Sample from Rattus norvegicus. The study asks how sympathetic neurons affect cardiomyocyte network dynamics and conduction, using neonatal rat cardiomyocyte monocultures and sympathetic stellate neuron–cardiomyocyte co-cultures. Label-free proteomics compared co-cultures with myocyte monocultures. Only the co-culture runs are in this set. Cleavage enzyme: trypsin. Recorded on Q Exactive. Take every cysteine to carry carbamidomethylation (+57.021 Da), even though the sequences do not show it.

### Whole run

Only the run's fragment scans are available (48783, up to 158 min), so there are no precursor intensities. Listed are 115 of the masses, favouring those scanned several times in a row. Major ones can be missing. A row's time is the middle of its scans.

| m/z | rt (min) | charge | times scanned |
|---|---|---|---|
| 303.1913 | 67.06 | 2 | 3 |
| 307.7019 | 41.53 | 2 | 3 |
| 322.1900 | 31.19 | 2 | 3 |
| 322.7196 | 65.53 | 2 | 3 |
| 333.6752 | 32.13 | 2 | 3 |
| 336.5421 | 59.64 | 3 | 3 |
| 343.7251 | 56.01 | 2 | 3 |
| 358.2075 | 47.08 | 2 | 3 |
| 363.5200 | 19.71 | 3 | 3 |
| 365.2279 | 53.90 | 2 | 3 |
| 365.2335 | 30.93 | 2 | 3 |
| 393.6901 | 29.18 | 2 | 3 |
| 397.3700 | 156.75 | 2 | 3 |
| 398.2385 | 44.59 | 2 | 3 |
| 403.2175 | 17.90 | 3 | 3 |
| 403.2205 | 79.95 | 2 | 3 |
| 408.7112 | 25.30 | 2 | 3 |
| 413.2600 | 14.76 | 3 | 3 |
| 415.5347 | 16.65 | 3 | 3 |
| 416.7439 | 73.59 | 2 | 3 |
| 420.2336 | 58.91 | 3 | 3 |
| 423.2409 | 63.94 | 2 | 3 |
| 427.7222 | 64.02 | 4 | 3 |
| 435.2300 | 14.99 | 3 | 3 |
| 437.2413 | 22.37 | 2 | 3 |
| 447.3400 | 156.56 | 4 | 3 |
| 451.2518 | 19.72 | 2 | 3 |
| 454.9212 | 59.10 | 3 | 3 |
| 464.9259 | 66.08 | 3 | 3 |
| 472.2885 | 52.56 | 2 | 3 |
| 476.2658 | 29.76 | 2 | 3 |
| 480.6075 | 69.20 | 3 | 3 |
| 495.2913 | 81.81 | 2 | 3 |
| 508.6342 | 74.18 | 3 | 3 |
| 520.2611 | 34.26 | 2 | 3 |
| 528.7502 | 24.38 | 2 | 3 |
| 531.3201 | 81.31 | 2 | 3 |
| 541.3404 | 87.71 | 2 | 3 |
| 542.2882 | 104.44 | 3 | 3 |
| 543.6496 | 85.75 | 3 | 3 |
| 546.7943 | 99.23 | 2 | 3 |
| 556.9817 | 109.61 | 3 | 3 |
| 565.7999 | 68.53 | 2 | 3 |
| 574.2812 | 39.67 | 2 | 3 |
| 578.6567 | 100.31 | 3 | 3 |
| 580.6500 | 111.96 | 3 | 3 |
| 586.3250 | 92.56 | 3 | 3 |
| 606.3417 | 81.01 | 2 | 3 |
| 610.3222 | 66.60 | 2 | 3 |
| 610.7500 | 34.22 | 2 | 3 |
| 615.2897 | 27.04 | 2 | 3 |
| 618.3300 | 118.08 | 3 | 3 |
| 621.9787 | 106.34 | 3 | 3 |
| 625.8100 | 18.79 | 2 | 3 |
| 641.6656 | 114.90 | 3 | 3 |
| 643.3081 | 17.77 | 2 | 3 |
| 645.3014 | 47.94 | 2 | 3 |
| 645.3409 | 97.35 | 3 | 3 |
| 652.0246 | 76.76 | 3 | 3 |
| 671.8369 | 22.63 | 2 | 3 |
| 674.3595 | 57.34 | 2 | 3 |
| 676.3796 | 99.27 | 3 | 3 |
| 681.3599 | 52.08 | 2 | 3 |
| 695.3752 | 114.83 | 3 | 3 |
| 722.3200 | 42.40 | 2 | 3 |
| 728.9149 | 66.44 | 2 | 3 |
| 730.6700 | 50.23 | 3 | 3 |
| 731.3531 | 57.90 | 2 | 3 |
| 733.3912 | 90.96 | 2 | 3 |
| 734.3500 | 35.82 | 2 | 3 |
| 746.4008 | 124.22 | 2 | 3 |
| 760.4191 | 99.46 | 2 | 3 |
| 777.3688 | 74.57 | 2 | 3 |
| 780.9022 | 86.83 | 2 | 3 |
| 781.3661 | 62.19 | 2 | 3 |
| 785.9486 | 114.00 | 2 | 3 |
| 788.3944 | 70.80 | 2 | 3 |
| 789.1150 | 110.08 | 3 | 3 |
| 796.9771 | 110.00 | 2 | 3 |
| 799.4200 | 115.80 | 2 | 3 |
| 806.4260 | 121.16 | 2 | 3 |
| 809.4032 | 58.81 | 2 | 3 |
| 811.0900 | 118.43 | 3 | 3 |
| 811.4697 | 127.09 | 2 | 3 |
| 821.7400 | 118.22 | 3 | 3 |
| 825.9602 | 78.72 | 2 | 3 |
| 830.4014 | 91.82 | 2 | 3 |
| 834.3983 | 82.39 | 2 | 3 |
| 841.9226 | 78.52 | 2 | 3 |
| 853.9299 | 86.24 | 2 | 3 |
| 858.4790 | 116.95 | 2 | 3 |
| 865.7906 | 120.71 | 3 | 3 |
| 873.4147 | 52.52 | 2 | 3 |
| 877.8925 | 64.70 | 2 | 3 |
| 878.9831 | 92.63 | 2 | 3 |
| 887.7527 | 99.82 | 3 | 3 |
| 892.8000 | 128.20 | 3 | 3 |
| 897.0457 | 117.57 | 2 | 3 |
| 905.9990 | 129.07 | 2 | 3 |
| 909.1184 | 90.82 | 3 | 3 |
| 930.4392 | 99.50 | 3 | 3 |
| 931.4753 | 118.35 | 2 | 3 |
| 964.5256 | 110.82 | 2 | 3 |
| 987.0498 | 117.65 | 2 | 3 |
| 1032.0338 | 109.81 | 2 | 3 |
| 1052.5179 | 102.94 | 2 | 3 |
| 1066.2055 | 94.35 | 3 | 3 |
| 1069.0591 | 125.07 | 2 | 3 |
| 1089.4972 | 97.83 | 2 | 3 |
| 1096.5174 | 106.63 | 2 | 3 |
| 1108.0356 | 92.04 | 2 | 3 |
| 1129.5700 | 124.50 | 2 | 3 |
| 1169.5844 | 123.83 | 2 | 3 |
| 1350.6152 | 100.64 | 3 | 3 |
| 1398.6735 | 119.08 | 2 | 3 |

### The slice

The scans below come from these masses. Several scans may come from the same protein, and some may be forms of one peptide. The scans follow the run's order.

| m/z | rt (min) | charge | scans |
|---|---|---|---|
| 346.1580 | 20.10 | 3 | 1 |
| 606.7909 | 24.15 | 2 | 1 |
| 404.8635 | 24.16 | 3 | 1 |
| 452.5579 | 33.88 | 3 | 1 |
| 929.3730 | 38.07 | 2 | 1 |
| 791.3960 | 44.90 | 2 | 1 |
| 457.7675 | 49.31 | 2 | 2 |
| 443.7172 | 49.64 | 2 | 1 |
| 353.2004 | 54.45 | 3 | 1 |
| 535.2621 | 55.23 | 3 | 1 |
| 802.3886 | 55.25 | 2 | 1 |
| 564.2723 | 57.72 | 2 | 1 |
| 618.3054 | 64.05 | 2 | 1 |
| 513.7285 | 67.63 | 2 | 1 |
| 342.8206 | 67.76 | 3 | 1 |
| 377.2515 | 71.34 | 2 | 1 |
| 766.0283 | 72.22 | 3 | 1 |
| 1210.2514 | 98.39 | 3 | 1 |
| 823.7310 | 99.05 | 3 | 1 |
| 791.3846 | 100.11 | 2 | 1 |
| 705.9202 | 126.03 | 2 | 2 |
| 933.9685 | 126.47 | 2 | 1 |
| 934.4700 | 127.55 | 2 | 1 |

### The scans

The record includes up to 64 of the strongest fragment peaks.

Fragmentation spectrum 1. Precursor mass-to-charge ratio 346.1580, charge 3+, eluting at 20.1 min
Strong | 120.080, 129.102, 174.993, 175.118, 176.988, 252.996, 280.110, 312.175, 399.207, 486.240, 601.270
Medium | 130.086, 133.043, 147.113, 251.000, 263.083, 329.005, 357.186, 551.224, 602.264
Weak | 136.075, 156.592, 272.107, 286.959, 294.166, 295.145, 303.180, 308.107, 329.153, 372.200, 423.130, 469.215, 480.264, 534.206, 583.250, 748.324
Proposed sequence: KCFDSSHR
Estimated probability: 0.99
Competing matches: none close
Source protein: Ectonucleotide pyrophosphatase/phosphodiesterase family member 3 (Enpp3, P97675)
Labelled peaks: 120.080 -> imm F | 133.043 -> imm C(cam) | 156.592 -> y2^2 | 175.118 -> y1 | 272.107 -> b2-NH3 | 294.166 -> y2-H2O | 295.145 -> y2-NH3 | 312.175 -> y2 | 399.207 -> y3 | 423.130 -> CFD internal | 469.215 -> y4-NH3 | 486.240 -> y4 | 534.206 -> b4-NH3 | 551.224 -> b4 | 583.250 -> y5-H2O | 601.270 -> y5 | 748.324 -> y6

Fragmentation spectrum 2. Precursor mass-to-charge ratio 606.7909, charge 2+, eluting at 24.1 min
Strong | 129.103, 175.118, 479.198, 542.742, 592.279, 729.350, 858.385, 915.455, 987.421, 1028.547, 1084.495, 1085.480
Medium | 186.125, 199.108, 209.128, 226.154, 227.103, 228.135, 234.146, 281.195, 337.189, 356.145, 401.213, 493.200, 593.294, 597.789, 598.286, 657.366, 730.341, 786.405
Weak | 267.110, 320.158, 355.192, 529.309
Proposed sequence: KPEEHIGSCR
Estimated probability: 0.99
Competing matches: none close
Source protein: Ectonucleotide pyrophosphatase/phosphodiesterase family member 3 (Enpp3, P97675)
Labelled peaks: 175.118 -> y1 | 199.108 -> PE-CO internal | 209.128 -> b2-NH3 | 226.154 -> b2 | 227.103 -> PE internal | 267.110 -> EH internal | 337.189 -> b3-H2O | 355.192 -> b3 | 356.145 -> PEE internal | 479.198 -> y4 | 493.200 -> PEEH internal | 542.742 -> y9^2 | 592.279 -> y5 | 597.789 -> precursor-H2O^2 | 598.286 -> precursor-NH3^2 | 729.350 -> y6 | 858.385 -> y7 | 987.421 -> y8 | 1084.495 -> y9
Looks chimeric with: GKLEEQKPER (2+), giving 186.125 -> b2 | 401.213 -> y3 | 529.309 -> y4 | 657.366 -> y5 | 786.405 -> y6

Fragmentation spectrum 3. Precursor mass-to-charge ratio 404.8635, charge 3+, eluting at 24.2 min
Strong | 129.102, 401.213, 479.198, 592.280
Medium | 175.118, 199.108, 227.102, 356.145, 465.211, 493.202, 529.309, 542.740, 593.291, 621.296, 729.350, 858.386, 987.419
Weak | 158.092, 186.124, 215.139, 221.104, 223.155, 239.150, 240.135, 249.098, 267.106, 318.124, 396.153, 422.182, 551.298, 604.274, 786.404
Same neutral mass as scan 2, in a different charge state and at about the same time. The peaks in common include that scan's y1, y4, y5, y6, y7, y8 and y9^2.
Proposed sequence: KPEEHIGSCR
Estimated probability: 0.99
Competing matches: none close
Source protein: Ectonucleotide pyrophosphatase/phosphodiesterase family member 3 (Enpp3, P97675)
Labelled peaks: 158.092 -> y1-NH3 | 175.118 -> y1 | 199.108 -> PE-CO internal | 227.102 -> PE internal | 249.098 -> EH-H2O internal | 267.106 -> EH internal | 318.124 -> y2-NH3 | 356.145 -> PEE internal | 422.182 -> y3 | 479.198 -> y4 | 493.202 -> PEEH internal | 542.740 -> y9^2 | 592.280 -> y5 | 604.274 -> b5-NH3 | 621.296 -> b5 | 729.350 -> y6 | 858.386 -> y7 | 987.419 -> y8

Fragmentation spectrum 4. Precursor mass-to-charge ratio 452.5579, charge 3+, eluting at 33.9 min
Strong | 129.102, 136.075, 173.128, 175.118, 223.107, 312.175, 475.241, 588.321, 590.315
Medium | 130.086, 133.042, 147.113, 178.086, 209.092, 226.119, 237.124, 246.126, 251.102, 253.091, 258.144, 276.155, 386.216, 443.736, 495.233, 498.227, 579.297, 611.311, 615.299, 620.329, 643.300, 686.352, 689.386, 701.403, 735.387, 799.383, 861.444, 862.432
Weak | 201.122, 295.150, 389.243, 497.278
Proposed sequence: NKDHCLLYHR
Estimated probability: 0.99
Competing matches: none close
Source protein: Ectonucleotide pyrophosphatase/phosphodiesterase family member 3 (Enpp3, P97675)
Labelled peaks: 133.042 -> imm C(cam) | 136.075 -> imm Y | 175.118 -> y1 | 226.119 -> b2-NH3 | 295.150 -> y2-NH3 | 312.175 -> y2 | 475.241 -> y3 | 495.233 -> b4 | 588.321 -> y4 | 701.403 -> y5 | 861.444 -> y6

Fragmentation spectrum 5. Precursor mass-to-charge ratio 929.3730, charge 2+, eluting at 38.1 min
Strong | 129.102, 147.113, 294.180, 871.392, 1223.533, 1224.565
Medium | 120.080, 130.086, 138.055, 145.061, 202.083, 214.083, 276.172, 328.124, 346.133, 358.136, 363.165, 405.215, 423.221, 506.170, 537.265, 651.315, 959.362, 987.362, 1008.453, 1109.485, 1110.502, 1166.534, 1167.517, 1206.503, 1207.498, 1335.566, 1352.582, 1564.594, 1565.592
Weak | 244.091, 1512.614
Proposed sequence: GSSNCEGGTHGYNNEFK
Estimated probability: 0.99
Competing matches: none close
Source protein: Ectonucleotide pyrophosphatase/phosphodiesterase family member 3 (Enpp3, P97675)
Labelled peaks: 120.080 -> imm F | 129.102 -> y1-H2O | 130.086 -> y1-NH3 | 145.061 -> b2 | 147.113 -> y1 | 202.083 -> SN internal | 214.083 -> b3-H2O | 244.091 -> NE internal | 276.172 -> y2-H2O | 294.180 -> y2 | 328.124 -> b4-H2O | 346.133 -> b4 | 358.136 -> NNE internal | 405.215 -> y3-H2O | 423.221 -> y3 | 506.170 -> b5 | 537.265 -> y4 | 651.315 -> y5 | 871.392 -> y7 | 959.362 -> a10 | 987.362 -> b10 | 1008.453 -> y8 | 1109.485 -> y9 | 1166.534 -> y10 | 1206.503 -> y11-NH3 | 1207.498 -> y11-NH3 M+1 | 1223.533 -> y11 | 1335.566 -> y12-NH3 | 1352.582 -> y12 | 1512.614 -> y13 | 1564.594 -> b15 | 1565.592 -> b15 M+1

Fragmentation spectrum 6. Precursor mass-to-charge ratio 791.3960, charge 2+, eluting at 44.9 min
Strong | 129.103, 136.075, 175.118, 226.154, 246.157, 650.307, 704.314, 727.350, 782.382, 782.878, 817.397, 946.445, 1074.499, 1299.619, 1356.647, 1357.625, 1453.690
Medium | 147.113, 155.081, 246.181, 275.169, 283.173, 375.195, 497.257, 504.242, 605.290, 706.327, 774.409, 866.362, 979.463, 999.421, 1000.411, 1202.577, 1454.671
Proposed sequence: KPGPGAQELAEEEAR
Estimated probability: 0.99
Competing matches: none close
Source protein: Similar to Sspn protein (Predicted) (Sspn, A6IN14)
Labelled peaks: 155.081 -> PG internal | 175.118 -> y1 | 226.154 -> b2 | 246.157 -> y2 | 283.173 -> b3 | 375.195 -> y3 | 504.242 -> y4 | 650.307 -> y12^2 | 704.314 -> y6 | 727.350 -> y14^2 | 782.382 -> precursor-H2O^2 | 782.878 -> precursor-NH3^2 | 817.397 -> y7 | 946.445 -> y8 | 1074.499 -> y9 | 1202.577 -> y11 | 1299.619 -> y12 | 1356.647 -> y13 | 1453.690 -> y14

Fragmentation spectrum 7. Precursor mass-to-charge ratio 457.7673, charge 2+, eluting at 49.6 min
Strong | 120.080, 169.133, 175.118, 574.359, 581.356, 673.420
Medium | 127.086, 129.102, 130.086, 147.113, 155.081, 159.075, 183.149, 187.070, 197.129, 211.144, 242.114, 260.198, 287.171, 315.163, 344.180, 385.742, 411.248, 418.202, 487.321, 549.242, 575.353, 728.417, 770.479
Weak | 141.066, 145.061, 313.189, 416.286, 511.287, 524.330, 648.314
Proposed sequence: SGPVSAGVIK
Estimated probability: 0.99
Competing matches: none close
Source protein: Ectonucleotide pyrophosphatase/phosphodiesterase family member 3 (Enpp3, P97675)
Labelled peaks: 129.102 -> y1-H2O | 130.086 -> y1-NH3 | 145.061 -> b2 | 147.113 -> y1 | 242.114 -> b3 | 260.198 -> y2 | 315.163 -> VSAG internal | 385.742 -> y8^2 | 416.286 -> y4 | 487.321 -> y5 | 511.287 -> PVSAGV internal | 574.359 -> y6 | 673.420 -> y7 | 770.479 -> y8
Looks chimeric with: GEFGIVHR (2+), giving 175.118 -> y1 | 187.070 -> b2 | 411.248 -> y3 | 524.330 -> y4 | 581.356 -> y5 | 728.417 -> y6

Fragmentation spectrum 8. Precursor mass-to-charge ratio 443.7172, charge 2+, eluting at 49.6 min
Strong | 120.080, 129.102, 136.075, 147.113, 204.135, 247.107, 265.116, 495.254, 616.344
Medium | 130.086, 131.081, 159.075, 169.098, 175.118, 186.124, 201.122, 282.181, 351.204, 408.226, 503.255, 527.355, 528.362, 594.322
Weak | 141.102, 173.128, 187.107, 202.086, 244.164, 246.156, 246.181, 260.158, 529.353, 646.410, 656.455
Proposed sequence: EYVSGFGK
Estimated probability: 0.99
Competing matches: none close
Source protein: Ectonucleotide pyrophosphatase/phosphodiesterase family member 3 (Enpp3, P97675)
Labelled peaks: 120.080 -> imm F | 129.102 -> y1-H2O | 130.086 -> y1-NH3 | 136.075 -> imm Y | 147.113 -> y1 | 186.124 -> y2-H2O | 187.107 -> y2-NH3 | 204.135 -> y2 | 265.116 -> a2 | 351.204 -> y3 | 408.226 -> y4 | 495.254 -> y5 | 594.322 -> y6

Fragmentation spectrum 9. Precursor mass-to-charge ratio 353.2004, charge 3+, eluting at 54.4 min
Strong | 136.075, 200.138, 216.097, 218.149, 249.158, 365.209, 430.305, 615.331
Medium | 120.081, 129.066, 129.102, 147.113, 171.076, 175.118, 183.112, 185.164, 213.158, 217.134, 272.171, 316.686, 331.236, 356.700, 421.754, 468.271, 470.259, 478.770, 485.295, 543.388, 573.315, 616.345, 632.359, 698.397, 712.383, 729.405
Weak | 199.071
Proposed sequence: TNLPFGRPR
Estimated probability: 0.99
Competing matches: none close
Source protein: Ectonucleotide pyrophosphatase/phosphodiesterase family member 3 (Enpp3, P97675)
Labelled peaks: 120.081 -> imm F | 175.118 -> y1 | 199.071 -> b2-NH3 | 216.097 -> b2 | 272.171 -> y2 | 316.686 -> y5^2 | 356.700 -> y6-NH3^2 | 365.209 -> y6^2 | 421.754 -> y7^2 | 468.271 -> y4-NH3 | 470.259 -> y8-NH3^2 | 478.770 -> y8^2 | 485.295 -> y4 | 615.331 -> y5-NH3 | 632.359 -> y5 | 712.383 -> y6-NH3 | 729.405 -> y6

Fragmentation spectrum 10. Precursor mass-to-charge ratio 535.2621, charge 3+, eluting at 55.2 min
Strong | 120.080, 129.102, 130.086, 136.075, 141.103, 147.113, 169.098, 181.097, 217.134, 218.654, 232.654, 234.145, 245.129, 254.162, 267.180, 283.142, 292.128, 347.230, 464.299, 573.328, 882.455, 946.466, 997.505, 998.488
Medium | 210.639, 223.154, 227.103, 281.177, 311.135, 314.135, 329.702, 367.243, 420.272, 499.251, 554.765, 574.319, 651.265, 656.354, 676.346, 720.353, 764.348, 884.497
Proposed sequence: APFYQPSHAEELSK
Estimated probability: 0.90
Competing matches: none close
Source protein: Ectonucleotide pyrophosphatase/phosphodiesterase family member 3 (Enpp3, P97675)
Labelled peaks: 120.080 -> imm F | 129.102 -> y1-H2O | 130.086 -> y1-NH3 | 136.075 -> imm Y | 141.103 -> a2 | 147.113 -> y1 | 169.098 -> b2 | 234.145 -> y2 | 347.230 -> y3 | 499.251 -> y9^2 | 554.765 -> y10-NH3^2 | 676.346 -> y6 | 997.505 -> y9
Looks chimeric with: LPRPPPPEM(ox)PESLK (3+), giving 367.243 -> b3 | 464.299 -> b4 | 573.328 -> y5 | 884.497 -> b8

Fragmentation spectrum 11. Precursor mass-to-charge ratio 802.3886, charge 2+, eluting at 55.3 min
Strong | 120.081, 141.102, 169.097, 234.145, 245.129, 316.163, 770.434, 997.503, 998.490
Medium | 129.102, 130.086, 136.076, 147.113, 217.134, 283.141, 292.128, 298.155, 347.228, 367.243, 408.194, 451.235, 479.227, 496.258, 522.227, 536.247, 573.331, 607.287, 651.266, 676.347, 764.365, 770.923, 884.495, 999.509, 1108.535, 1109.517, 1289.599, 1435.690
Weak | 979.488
The same neutral mass as scan 10, at another charge and at about the same time. Recurring here: that scan's b2, y1, y2, y3, y6 and y9.
Proposed sequence: APFYQPSHAEELSK
Estimated probability: 0.99
Competing matches: none close
Source protein: Ectonucleotide pyrophosphatase/phosphodiesterase family member 3 (Enpp3, P97675)
Labelled peaks: 120.081 -> imm F | 129.102 -> y1-H2O | 130.086 -> y1-NH3 | 136.076 -> imm Y | 141.102 -> a2 | 147.113 -> y1 | 169.097 -> b2 | 217.134 -> PF-CO internal | 234.145 -> y2 | 245.129 -> PF internal | 292.128 -> YQ internal | 298.155 -> b3-H2O | 316.163 -> b3 | 347.228 -> y3 | 408.194 -> PFY internal | 451.235 -> a4 | 479.227 -> b4 | 522.227 -> PSHAE internal | 536.247 -> PFYQ internal | 607.287 -> b5 | 676.347 -> y6 | 979.488 -> y9-H2O | 997.503 -> y9 | 1108.535 -> y10-NH3 | 1435.690 -> y12

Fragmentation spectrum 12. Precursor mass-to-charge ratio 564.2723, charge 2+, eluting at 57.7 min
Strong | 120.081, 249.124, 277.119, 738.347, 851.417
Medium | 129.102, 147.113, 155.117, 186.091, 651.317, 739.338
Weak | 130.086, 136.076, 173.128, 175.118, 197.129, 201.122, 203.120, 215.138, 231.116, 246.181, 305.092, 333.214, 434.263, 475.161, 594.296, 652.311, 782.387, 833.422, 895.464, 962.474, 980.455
Proposed sequence: FELSGCTSVK
Estimated probability: 0.99
Competing matches: none close
Source protein: CCN family member 2 (Ccn2, Q9R1E9)
Labelled peaks: 120.081 -> imm F | 129.102 -> y1-H2O | 130.086 -> y1-NH3 | 147.113 -> y1 | 173.128 -> LS-CO internal | 201.122 -> LS internal | 246.181 -> y2 | 249.124 -> a2 | 277.119 -> b2 | 305.092 -> SGC internal | 333.214 -> y3 | 434.263 -> y4 | 594.296 -> y5 | 651.317 -> y6 | 738.347 -> y7 | 833.422 -> y8-H2O | 851.417 -> y8 | 962.474 -> y9-H2O | 980.455 -> y9

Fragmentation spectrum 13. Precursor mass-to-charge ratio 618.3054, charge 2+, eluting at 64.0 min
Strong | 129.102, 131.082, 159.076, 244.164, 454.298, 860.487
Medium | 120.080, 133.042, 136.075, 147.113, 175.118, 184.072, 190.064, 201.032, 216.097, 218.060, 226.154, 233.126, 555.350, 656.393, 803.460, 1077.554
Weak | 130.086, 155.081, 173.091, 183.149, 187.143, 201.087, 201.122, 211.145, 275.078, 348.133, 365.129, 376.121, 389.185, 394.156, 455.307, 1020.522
Proposed sequence: SAGCGFTTPLPK
Estimated probability: 0.99
Competing matches: none close
Source protein: Ectonucleotide pyrophosphatase/phosphodiesterase family member 3 (Enpp3, P97675)
Labelled peaks: 120.080 -> imm F | 129.102 -> y1-H2O | 130.086 -> y1-NH3 | 131.082 -> a2 | 133.042 -> imm C(cam) | 147.113 -> y1 | 159.076 -> b2 | 183.149 -> PL-CO internal | 190.064 -> GC-CO internal | 211.145 -> PL internal | 216.097 -> b3 | 218.060 -> GC internal | 226.154 -> y2-H2O | 244.164 -> y2 | 275.078 -> GCG internal | 454.298 -> y4 | 555.350 -> y5 | 656.393 -> y6 | 803.460 -> y7 | 860.487 -> y8 | 1020.522 -> y9 | 1077.554 -> y10

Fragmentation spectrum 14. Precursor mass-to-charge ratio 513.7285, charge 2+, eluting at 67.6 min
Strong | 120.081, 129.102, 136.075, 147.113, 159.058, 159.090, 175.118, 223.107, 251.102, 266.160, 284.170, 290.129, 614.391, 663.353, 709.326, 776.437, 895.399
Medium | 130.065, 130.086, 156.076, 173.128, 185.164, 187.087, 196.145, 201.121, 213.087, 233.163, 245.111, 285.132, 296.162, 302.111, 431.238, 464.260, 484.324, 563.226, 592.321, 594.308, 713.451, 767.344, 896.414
Proposed sequence: MWDYFHK
Estimated probability: 0.99
Competing matches: none close
Source protein: Ectonucleotide pyrophosphatase/phosphodiesterase family member 3 (Enpp3, P97675)
Labelled peaks: 120.081 -> imm F | 129.102 -> y1-H2O | 130.086 -> y1-NH3 | 136.075 -> imm Y | 147.113 -> y1 | 159.090 -> imm W | 266.160 -> y2-H2O | 284.170 -> y2 | 285.132 -> FH internal | 290.129 -> a2 | 302.111 -> WD internal | 431.238 -> y3 | 563.226 -> DYFH internal | 594.308 -> y4 | 709.326 -> y5 | 895.399 -> y6

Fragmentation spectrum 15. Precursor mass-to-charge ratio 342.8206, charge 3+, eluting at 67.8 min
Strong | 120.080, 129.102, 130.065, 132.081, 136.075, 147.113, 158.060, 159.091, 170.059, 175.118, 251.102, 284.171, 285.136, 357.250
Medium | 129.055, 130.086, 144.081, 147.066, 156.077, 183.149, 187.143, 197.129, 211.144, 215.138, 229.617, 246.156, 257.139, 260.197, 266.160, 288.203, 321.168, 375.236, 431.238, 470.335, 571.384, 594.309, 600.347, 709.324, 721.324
The same neutral mass as scan 14, in a different charge state and at about the same time. Recurring here: scan 14's y1, y2, y3, y4 and y5.
Proposed sequence: MWDYFHK
Estimated probability: 0.99
Competing matches: none close
Source protein: Ectonucleotide pyrophosphatase/phosphodiesterase family member 3 (Enpp3, P97675)
Labelled peaks: 120.080 -> imm F | 129.102 -> y1-H2O | 130.086 -> y1-NH3 | 136.075 -> imm Y | 147.113 -> y1 | 159.091 -> imm W | 266.160 -> y2-H2O | 284.171 -> y2 | 431.238 -> y3 | 594.309 -> y4 | 709.324 -> y5

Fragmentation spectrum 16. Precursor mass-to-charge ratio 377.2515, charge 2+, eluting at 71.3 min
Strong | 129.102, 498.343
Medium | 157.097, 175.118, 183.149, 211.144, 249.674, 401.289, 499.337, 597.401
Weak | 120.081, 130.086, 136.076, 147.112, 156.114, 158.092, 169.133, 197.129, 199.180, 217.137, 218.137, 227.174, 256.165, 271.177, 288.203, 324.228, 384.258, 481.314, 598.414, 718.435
Proposed sequence: GVVPLIR
Estimated probability: 0.99
Competing matches: none close
Source protein: 3-alpha-hydroxysteroid dehydrogenase (Akr1c9, P23457)
Labelled peaks: 129.102 -> a2 | 157.097 -> b2 | 158.092 -> y1-NH3 | 169.133 -> VP-CO internal | 175.118 -> y1 | 183.149 -> PL-CO internal | 197.129 -> VP internal | 199.180 -> LI-CO internal | 211.144 -> PL internal | 227.174 -> LI internal | 249.674 -> y4^2 | 256.165 -> b3 | 271.177 -> y2-NH3 | 288.203 -> y2 | 324.228 -> PLI internal | 384.258 -> y3-NH3 | 401.289 -> y3 | 481.314 -> y4-NH3 | 498.343 -> y4 | 597.401 -> y5

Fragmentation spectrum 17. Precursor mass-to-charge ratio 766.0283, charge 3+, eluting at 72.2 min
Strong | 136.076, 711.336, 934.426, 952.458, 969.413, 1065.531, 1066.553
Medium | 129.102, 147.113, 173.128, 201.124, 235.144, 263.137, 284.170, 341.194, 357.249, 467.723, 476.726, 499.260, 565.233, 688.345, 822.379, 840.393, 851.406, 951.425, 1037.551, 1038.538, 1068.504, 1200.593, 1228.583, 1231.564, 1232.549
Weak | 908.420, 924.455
Proposed sequence: AERPSFYTIYVEEPDSAGHK
Estimated probability: 0.99
Competing matches: none close
Source protein: Ectonucleotide pyrophosphatase/phosphodiesterase family member 3 (Enpp3, P97675)
Labelled peaks: 129.102 -> y1-H2O | 136.076 -> imm Y | 147.113 -> y1 | 235.144 -> YV-CO internal | 263.137 -> YV internal | 284.170 -> y2 | 341.194 -> y3 | 467.723 -> b8-H2O^2 | 476.726 -> b8^2 | 499.260 -> y5 | 565.233 -> PDSAGH internal | 688.345 -> b6 | 711.336 -> y7 | 822.379 -> y8-H2O | 840.393 -> y8 | 851.406 -> b7 | 924.455 -> a8 | 934.426 -> b8-H2O | 951.425 -> y9-H2O | 952.458 -> b8 | 969.413 -> y9 | 1065.531 -> b9 | 1068.504 -> y10 | 1228.583 -> b10 | 1231.564 -> y11

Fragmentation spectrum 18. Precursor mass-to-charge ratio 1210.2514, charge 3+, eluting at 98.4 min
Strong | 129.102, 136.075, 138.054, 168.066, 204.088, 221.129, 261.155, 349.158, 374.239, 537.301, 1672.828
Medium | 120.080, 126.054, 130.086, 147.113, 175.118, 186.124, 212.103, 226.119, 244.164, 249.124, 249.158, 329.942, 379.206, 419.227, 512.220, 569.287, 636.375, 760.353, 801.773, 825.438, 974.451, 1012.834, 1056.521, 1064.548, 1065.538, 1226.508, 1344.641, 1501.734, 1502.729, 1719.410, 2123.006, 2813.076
Proposed sequence: TFPNHYTIVTGLYPESHGIIDNNMYDVYLNK
Estimated probability: 0.90
Competing matches: none close
Source protein: Ectonucleotide pyrophosphatase/phosphodiesterase family member 3 (Enpp3, P97675)
Labelled peaks: 120.080 -> imm F | 129.102 -> y1-H2O | 130.086 -> y1-NH3 | 136.075 -> imm Y | 147.113 -> y1 | 212.103 -> PN internal | 221.129 -> a2 | 249.124 -> b2 | 261.155 -> y2 | 374.239 -> y3 | 537.301 -> y4 | 636.375 -> y5 | 760.353 -> b6 | 1056.521 -> b9-NH3 | 1064.548 -> b19^2

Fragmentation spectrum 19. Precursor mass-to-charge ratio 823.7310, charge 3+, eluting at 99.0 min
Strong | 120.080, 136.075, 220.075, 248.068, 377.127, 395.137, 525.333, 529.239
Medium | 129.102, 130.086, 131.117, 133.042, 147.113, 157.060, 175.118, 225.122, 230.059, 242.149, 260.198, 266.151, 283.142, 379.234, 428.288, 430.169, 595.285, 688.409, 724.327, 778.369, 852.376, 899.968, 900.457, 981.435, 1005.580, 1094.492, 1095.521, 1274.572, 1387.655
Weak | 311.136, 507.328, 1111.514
Proposed sequence: CSFYLADQNIDHGFLYPPAIK
Estimated probability: 0.90
Competing matches: none close
Source protein: Ectonucleotide pyrophosphatase/phosphodiesterase family member 3 (Enpp3, P97675)
Labelled peaks: 120.080 -> imm F | 129.102 -> y1-H2O | 130.086 -> y1-NH3 | 133.042 -> a1 | 136.075 -> imm Y | 147.113 -> y1 | 220.075 -> a2 | 230.059 -> b2-H2O | 248.068 -> b2 | 260.198 -> y2 | 266.151 -> PPA internal | 377.127 -> b3-H2O | 379.234 -> PPAI internal | 395.137 -> b3 | 428.288 -> y4 | 525.333 -> y5 | 688.409 -> y6 | 899.968 -> y16^2 | 1005.580 -> y9

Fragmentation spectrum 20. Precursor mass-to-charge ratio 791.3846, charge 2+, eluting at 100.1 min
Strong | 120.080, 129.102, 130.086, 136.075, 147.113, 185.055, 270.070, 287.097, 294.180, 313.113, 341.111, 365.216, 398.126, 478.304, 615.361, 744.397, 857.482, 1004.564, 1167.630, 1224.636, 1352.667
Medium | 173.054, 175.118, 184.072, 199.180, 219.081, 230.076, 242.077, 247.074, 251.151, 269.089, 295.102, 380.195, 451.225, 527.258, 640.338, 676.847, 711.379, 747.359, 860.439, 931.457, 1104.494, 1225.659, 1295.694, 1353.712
Proposed sequence: no peptide assigned

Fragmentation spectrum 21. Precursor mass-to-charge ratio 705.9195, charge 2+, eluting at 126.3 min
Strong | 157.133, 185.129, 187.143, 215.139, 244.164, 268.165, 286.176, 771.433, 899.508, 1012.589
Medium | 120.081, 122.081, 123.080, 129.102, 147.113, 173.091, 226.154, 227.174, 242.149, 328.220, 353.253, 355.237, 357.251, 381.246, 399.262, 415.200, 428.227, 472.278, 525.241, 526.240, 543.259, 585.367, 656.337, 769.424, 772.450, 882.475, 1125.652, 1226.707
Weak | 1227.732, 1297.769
Proposed sequence: IATLLQWLDLPK
Estimated probability: 0.99
Competing matches: none close
Source protein: Ectonucleotide pyrophosphatase/phosphodiesterase family member 3 (Enpp3, P97675)
Labelled peaks: 129.102 -> y1-H2O | 147.113 -> y1 | 157.133 -> a2 | 173.091 -> AT internal | 185.129 -> b2 | 187.143 -> TL-CO internal | 215.139 -> TL internal | 226.154 -> y2-H2O | 227.174 -> LL internal | 242.149 -> LQ internal | 244.164 -> y2 | 268.165 -> b3-H2O | 286.176 -> b3 | 355.237 -> LLQ internal | 357.251 -> y3 | 381.246 -> b4-H2O | 399.262 -> b4 | 415.200 -> WLD internal | 428.227 -> LQW internal | 472.278 -> y4 | 543.259 -> QWLD internal | 585.367 -> y5 | 771.433 -> y6 | 882.475 -> y7-NH3 | 899.508 -> y7 | 1012.589 -> y8 | 1125.652 -> y9 | 1226.707 -> y10 | 1297.769 -> y11

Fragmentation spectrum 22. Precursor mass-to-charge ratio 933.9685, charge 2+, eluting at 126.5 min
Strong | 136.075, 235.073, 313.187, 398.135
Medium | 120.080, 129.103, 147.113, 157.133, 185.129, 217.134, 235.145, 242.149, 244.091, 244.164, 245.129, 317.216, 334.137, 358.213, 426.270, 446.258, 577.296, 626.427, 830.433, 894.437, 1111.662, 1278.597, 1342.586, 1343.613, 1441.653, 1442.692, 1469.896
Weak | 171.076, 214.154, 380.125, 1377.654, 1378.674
Proposed sequence: ALQLVDDAFGM(ox)LMEGLK
Estimated probability: 0.95
Competing matches: none close
Source protein: Ectonucleotide pyrophosphatase/phosphodiesterase family member 3 (Enpp3, P97675)
Labelled peaks: 120.080 -> imm F | 129.103 -> y1-H2O | 147.113 -> y1 | 157.133 -> a2 | 185.129 -> b2 | 214.154 -> LQ-CO internal | 217.134 -> LM-CO internal | 242.149 -> LQ internal | 245.129 -> LM internal | 313.187 -> b3 | 317.216 -> y3 | 334.137 -> DAF internal | 426.270 -> b4 | 446.258 -> y4 | 577.296 -> y5 | 894.437 -> y8 | 1278.597 -> y12-CH4SO | 1342.586 -> y12 | 1377.654 -> y13-CH4SO | 1441.653 -> y13

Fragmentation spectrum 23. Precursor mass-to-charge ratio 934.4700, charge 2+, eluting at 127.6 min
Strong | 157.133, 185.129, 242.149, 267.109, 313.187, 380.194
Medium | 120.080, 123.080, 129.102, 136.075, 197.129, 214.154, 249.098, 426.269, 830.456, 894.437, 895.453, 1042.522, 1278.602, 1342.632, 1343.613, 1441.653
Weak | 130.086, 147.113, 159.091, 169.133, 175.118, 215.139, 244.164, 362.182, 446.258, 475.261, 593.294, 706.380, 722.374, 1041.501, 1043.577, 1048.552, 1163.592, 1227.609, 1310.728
Proposed sequence: ALQLVDDAFGMLM(ox)EGLK picked at isotope +1
Estimated probability: 0.99
Competing matches: none close
Source protein: Ectonucleotide pyrophosphatase/phosphodiesterase family member 3 (Enpp3, P97675)
Labelled peaks: 120.080 -> imm F | 129.102 -> y1-H2O | 130.086 -> y1-NH3 | 147.113 -> y1 | 157.133 -> a2 | 185.129 -> b2 | 214.154 -> LQ-CO internal | 242.149 -> LQ internal | 313.187 -> b3 | 426.269 -> b4 | 446.258 -> y4 | 593.294 -> y5 | 706.380 -> y6 | 894.437 -> y8 | 1041.501 -> y9 | 1278.602 -> y12-CH4SO | 1441.653 -> y13

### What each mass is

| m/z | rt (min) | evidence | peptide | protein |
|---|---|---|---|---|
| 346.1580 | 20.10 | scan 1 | KCFDSSHR | Enpp3 |
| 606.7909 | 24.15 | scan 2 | KPEEHIGSCR | Enpp3 |
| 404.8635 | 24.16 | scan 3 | KPEEHIGSCR | Enpp3 |
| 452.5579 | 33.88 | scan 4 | NKDHCLLYHR | Enpp3 |
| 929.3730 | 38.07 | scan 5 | GSSNCEGGTHGYNNEFK | Enpp3 |
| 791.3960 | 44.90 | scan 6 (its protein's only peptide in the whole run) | KPGPGAQELAEEEAR | Sspn (rests on one peptide) |
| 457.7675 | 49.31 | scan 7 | SGPVSAGVIK | Enpp3 |
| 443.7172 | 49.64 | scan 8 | EYVSGFGK | Enpp3 |
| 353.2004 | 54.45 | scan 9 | TNLPFGRPR | Enpp3 |
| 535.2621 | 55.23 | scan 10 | APFYQPSHAEELSK | Enpp3 |
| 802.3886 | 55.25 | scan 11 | APFYQPSHAEELSK | Enpp3 |
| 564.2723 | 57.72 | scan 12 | FELSGCTSVK | Ccn2 |
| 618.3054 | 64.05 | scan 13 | SAGCGFTTPLPK | Enpp3 |
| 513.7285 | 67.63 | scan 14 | MWDYFHK | Enpp3 |
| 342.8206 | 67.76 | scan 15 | MWDYFHK | Enpp3 |
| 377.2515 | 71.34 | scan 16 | GVVPLIR | Akr1c9 |
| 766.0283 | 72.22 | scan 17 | AERPSFYTIYVEEPDSAGHK | Enpp3 |
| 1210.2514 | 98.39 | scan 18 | TFPNHYTIVTGLYPESHGIIDNNMYDVYLNK | Enpp3 |
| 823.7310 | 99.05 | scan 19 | CSFYLADQNIDHGFLYPPAIK | Enpp3 |
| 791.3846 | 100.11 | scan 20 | unassigned | - |
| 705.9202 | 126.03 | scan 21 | IATLLQWLDLPK | Enpp3 |
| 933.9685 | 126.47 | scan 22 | ALQLVDDAFGM(ox)LMEGLK | Enpp3 |
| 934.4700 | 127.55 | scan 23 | ALQLVDDAFGMLM(ox)EGLK picked at isotope +1 | Enpp3 |

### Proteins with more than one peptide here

- Scans 1, 2, 3, 4, 5, 7, 8, 9, 10, 11, 13, 14, 15, 17, 18, 19, 21, 22 and 23: 15 peptides of Ectonucleotide pyrophosphatase/phosphodiesterase family member 3 (Enpp3, P97675). These scans cover residues 47-56, 58-65, 206-236, 300-358, 474-490, 545-570, 606-614, 619-636, 679-699 and 724-730 of its 875 residues.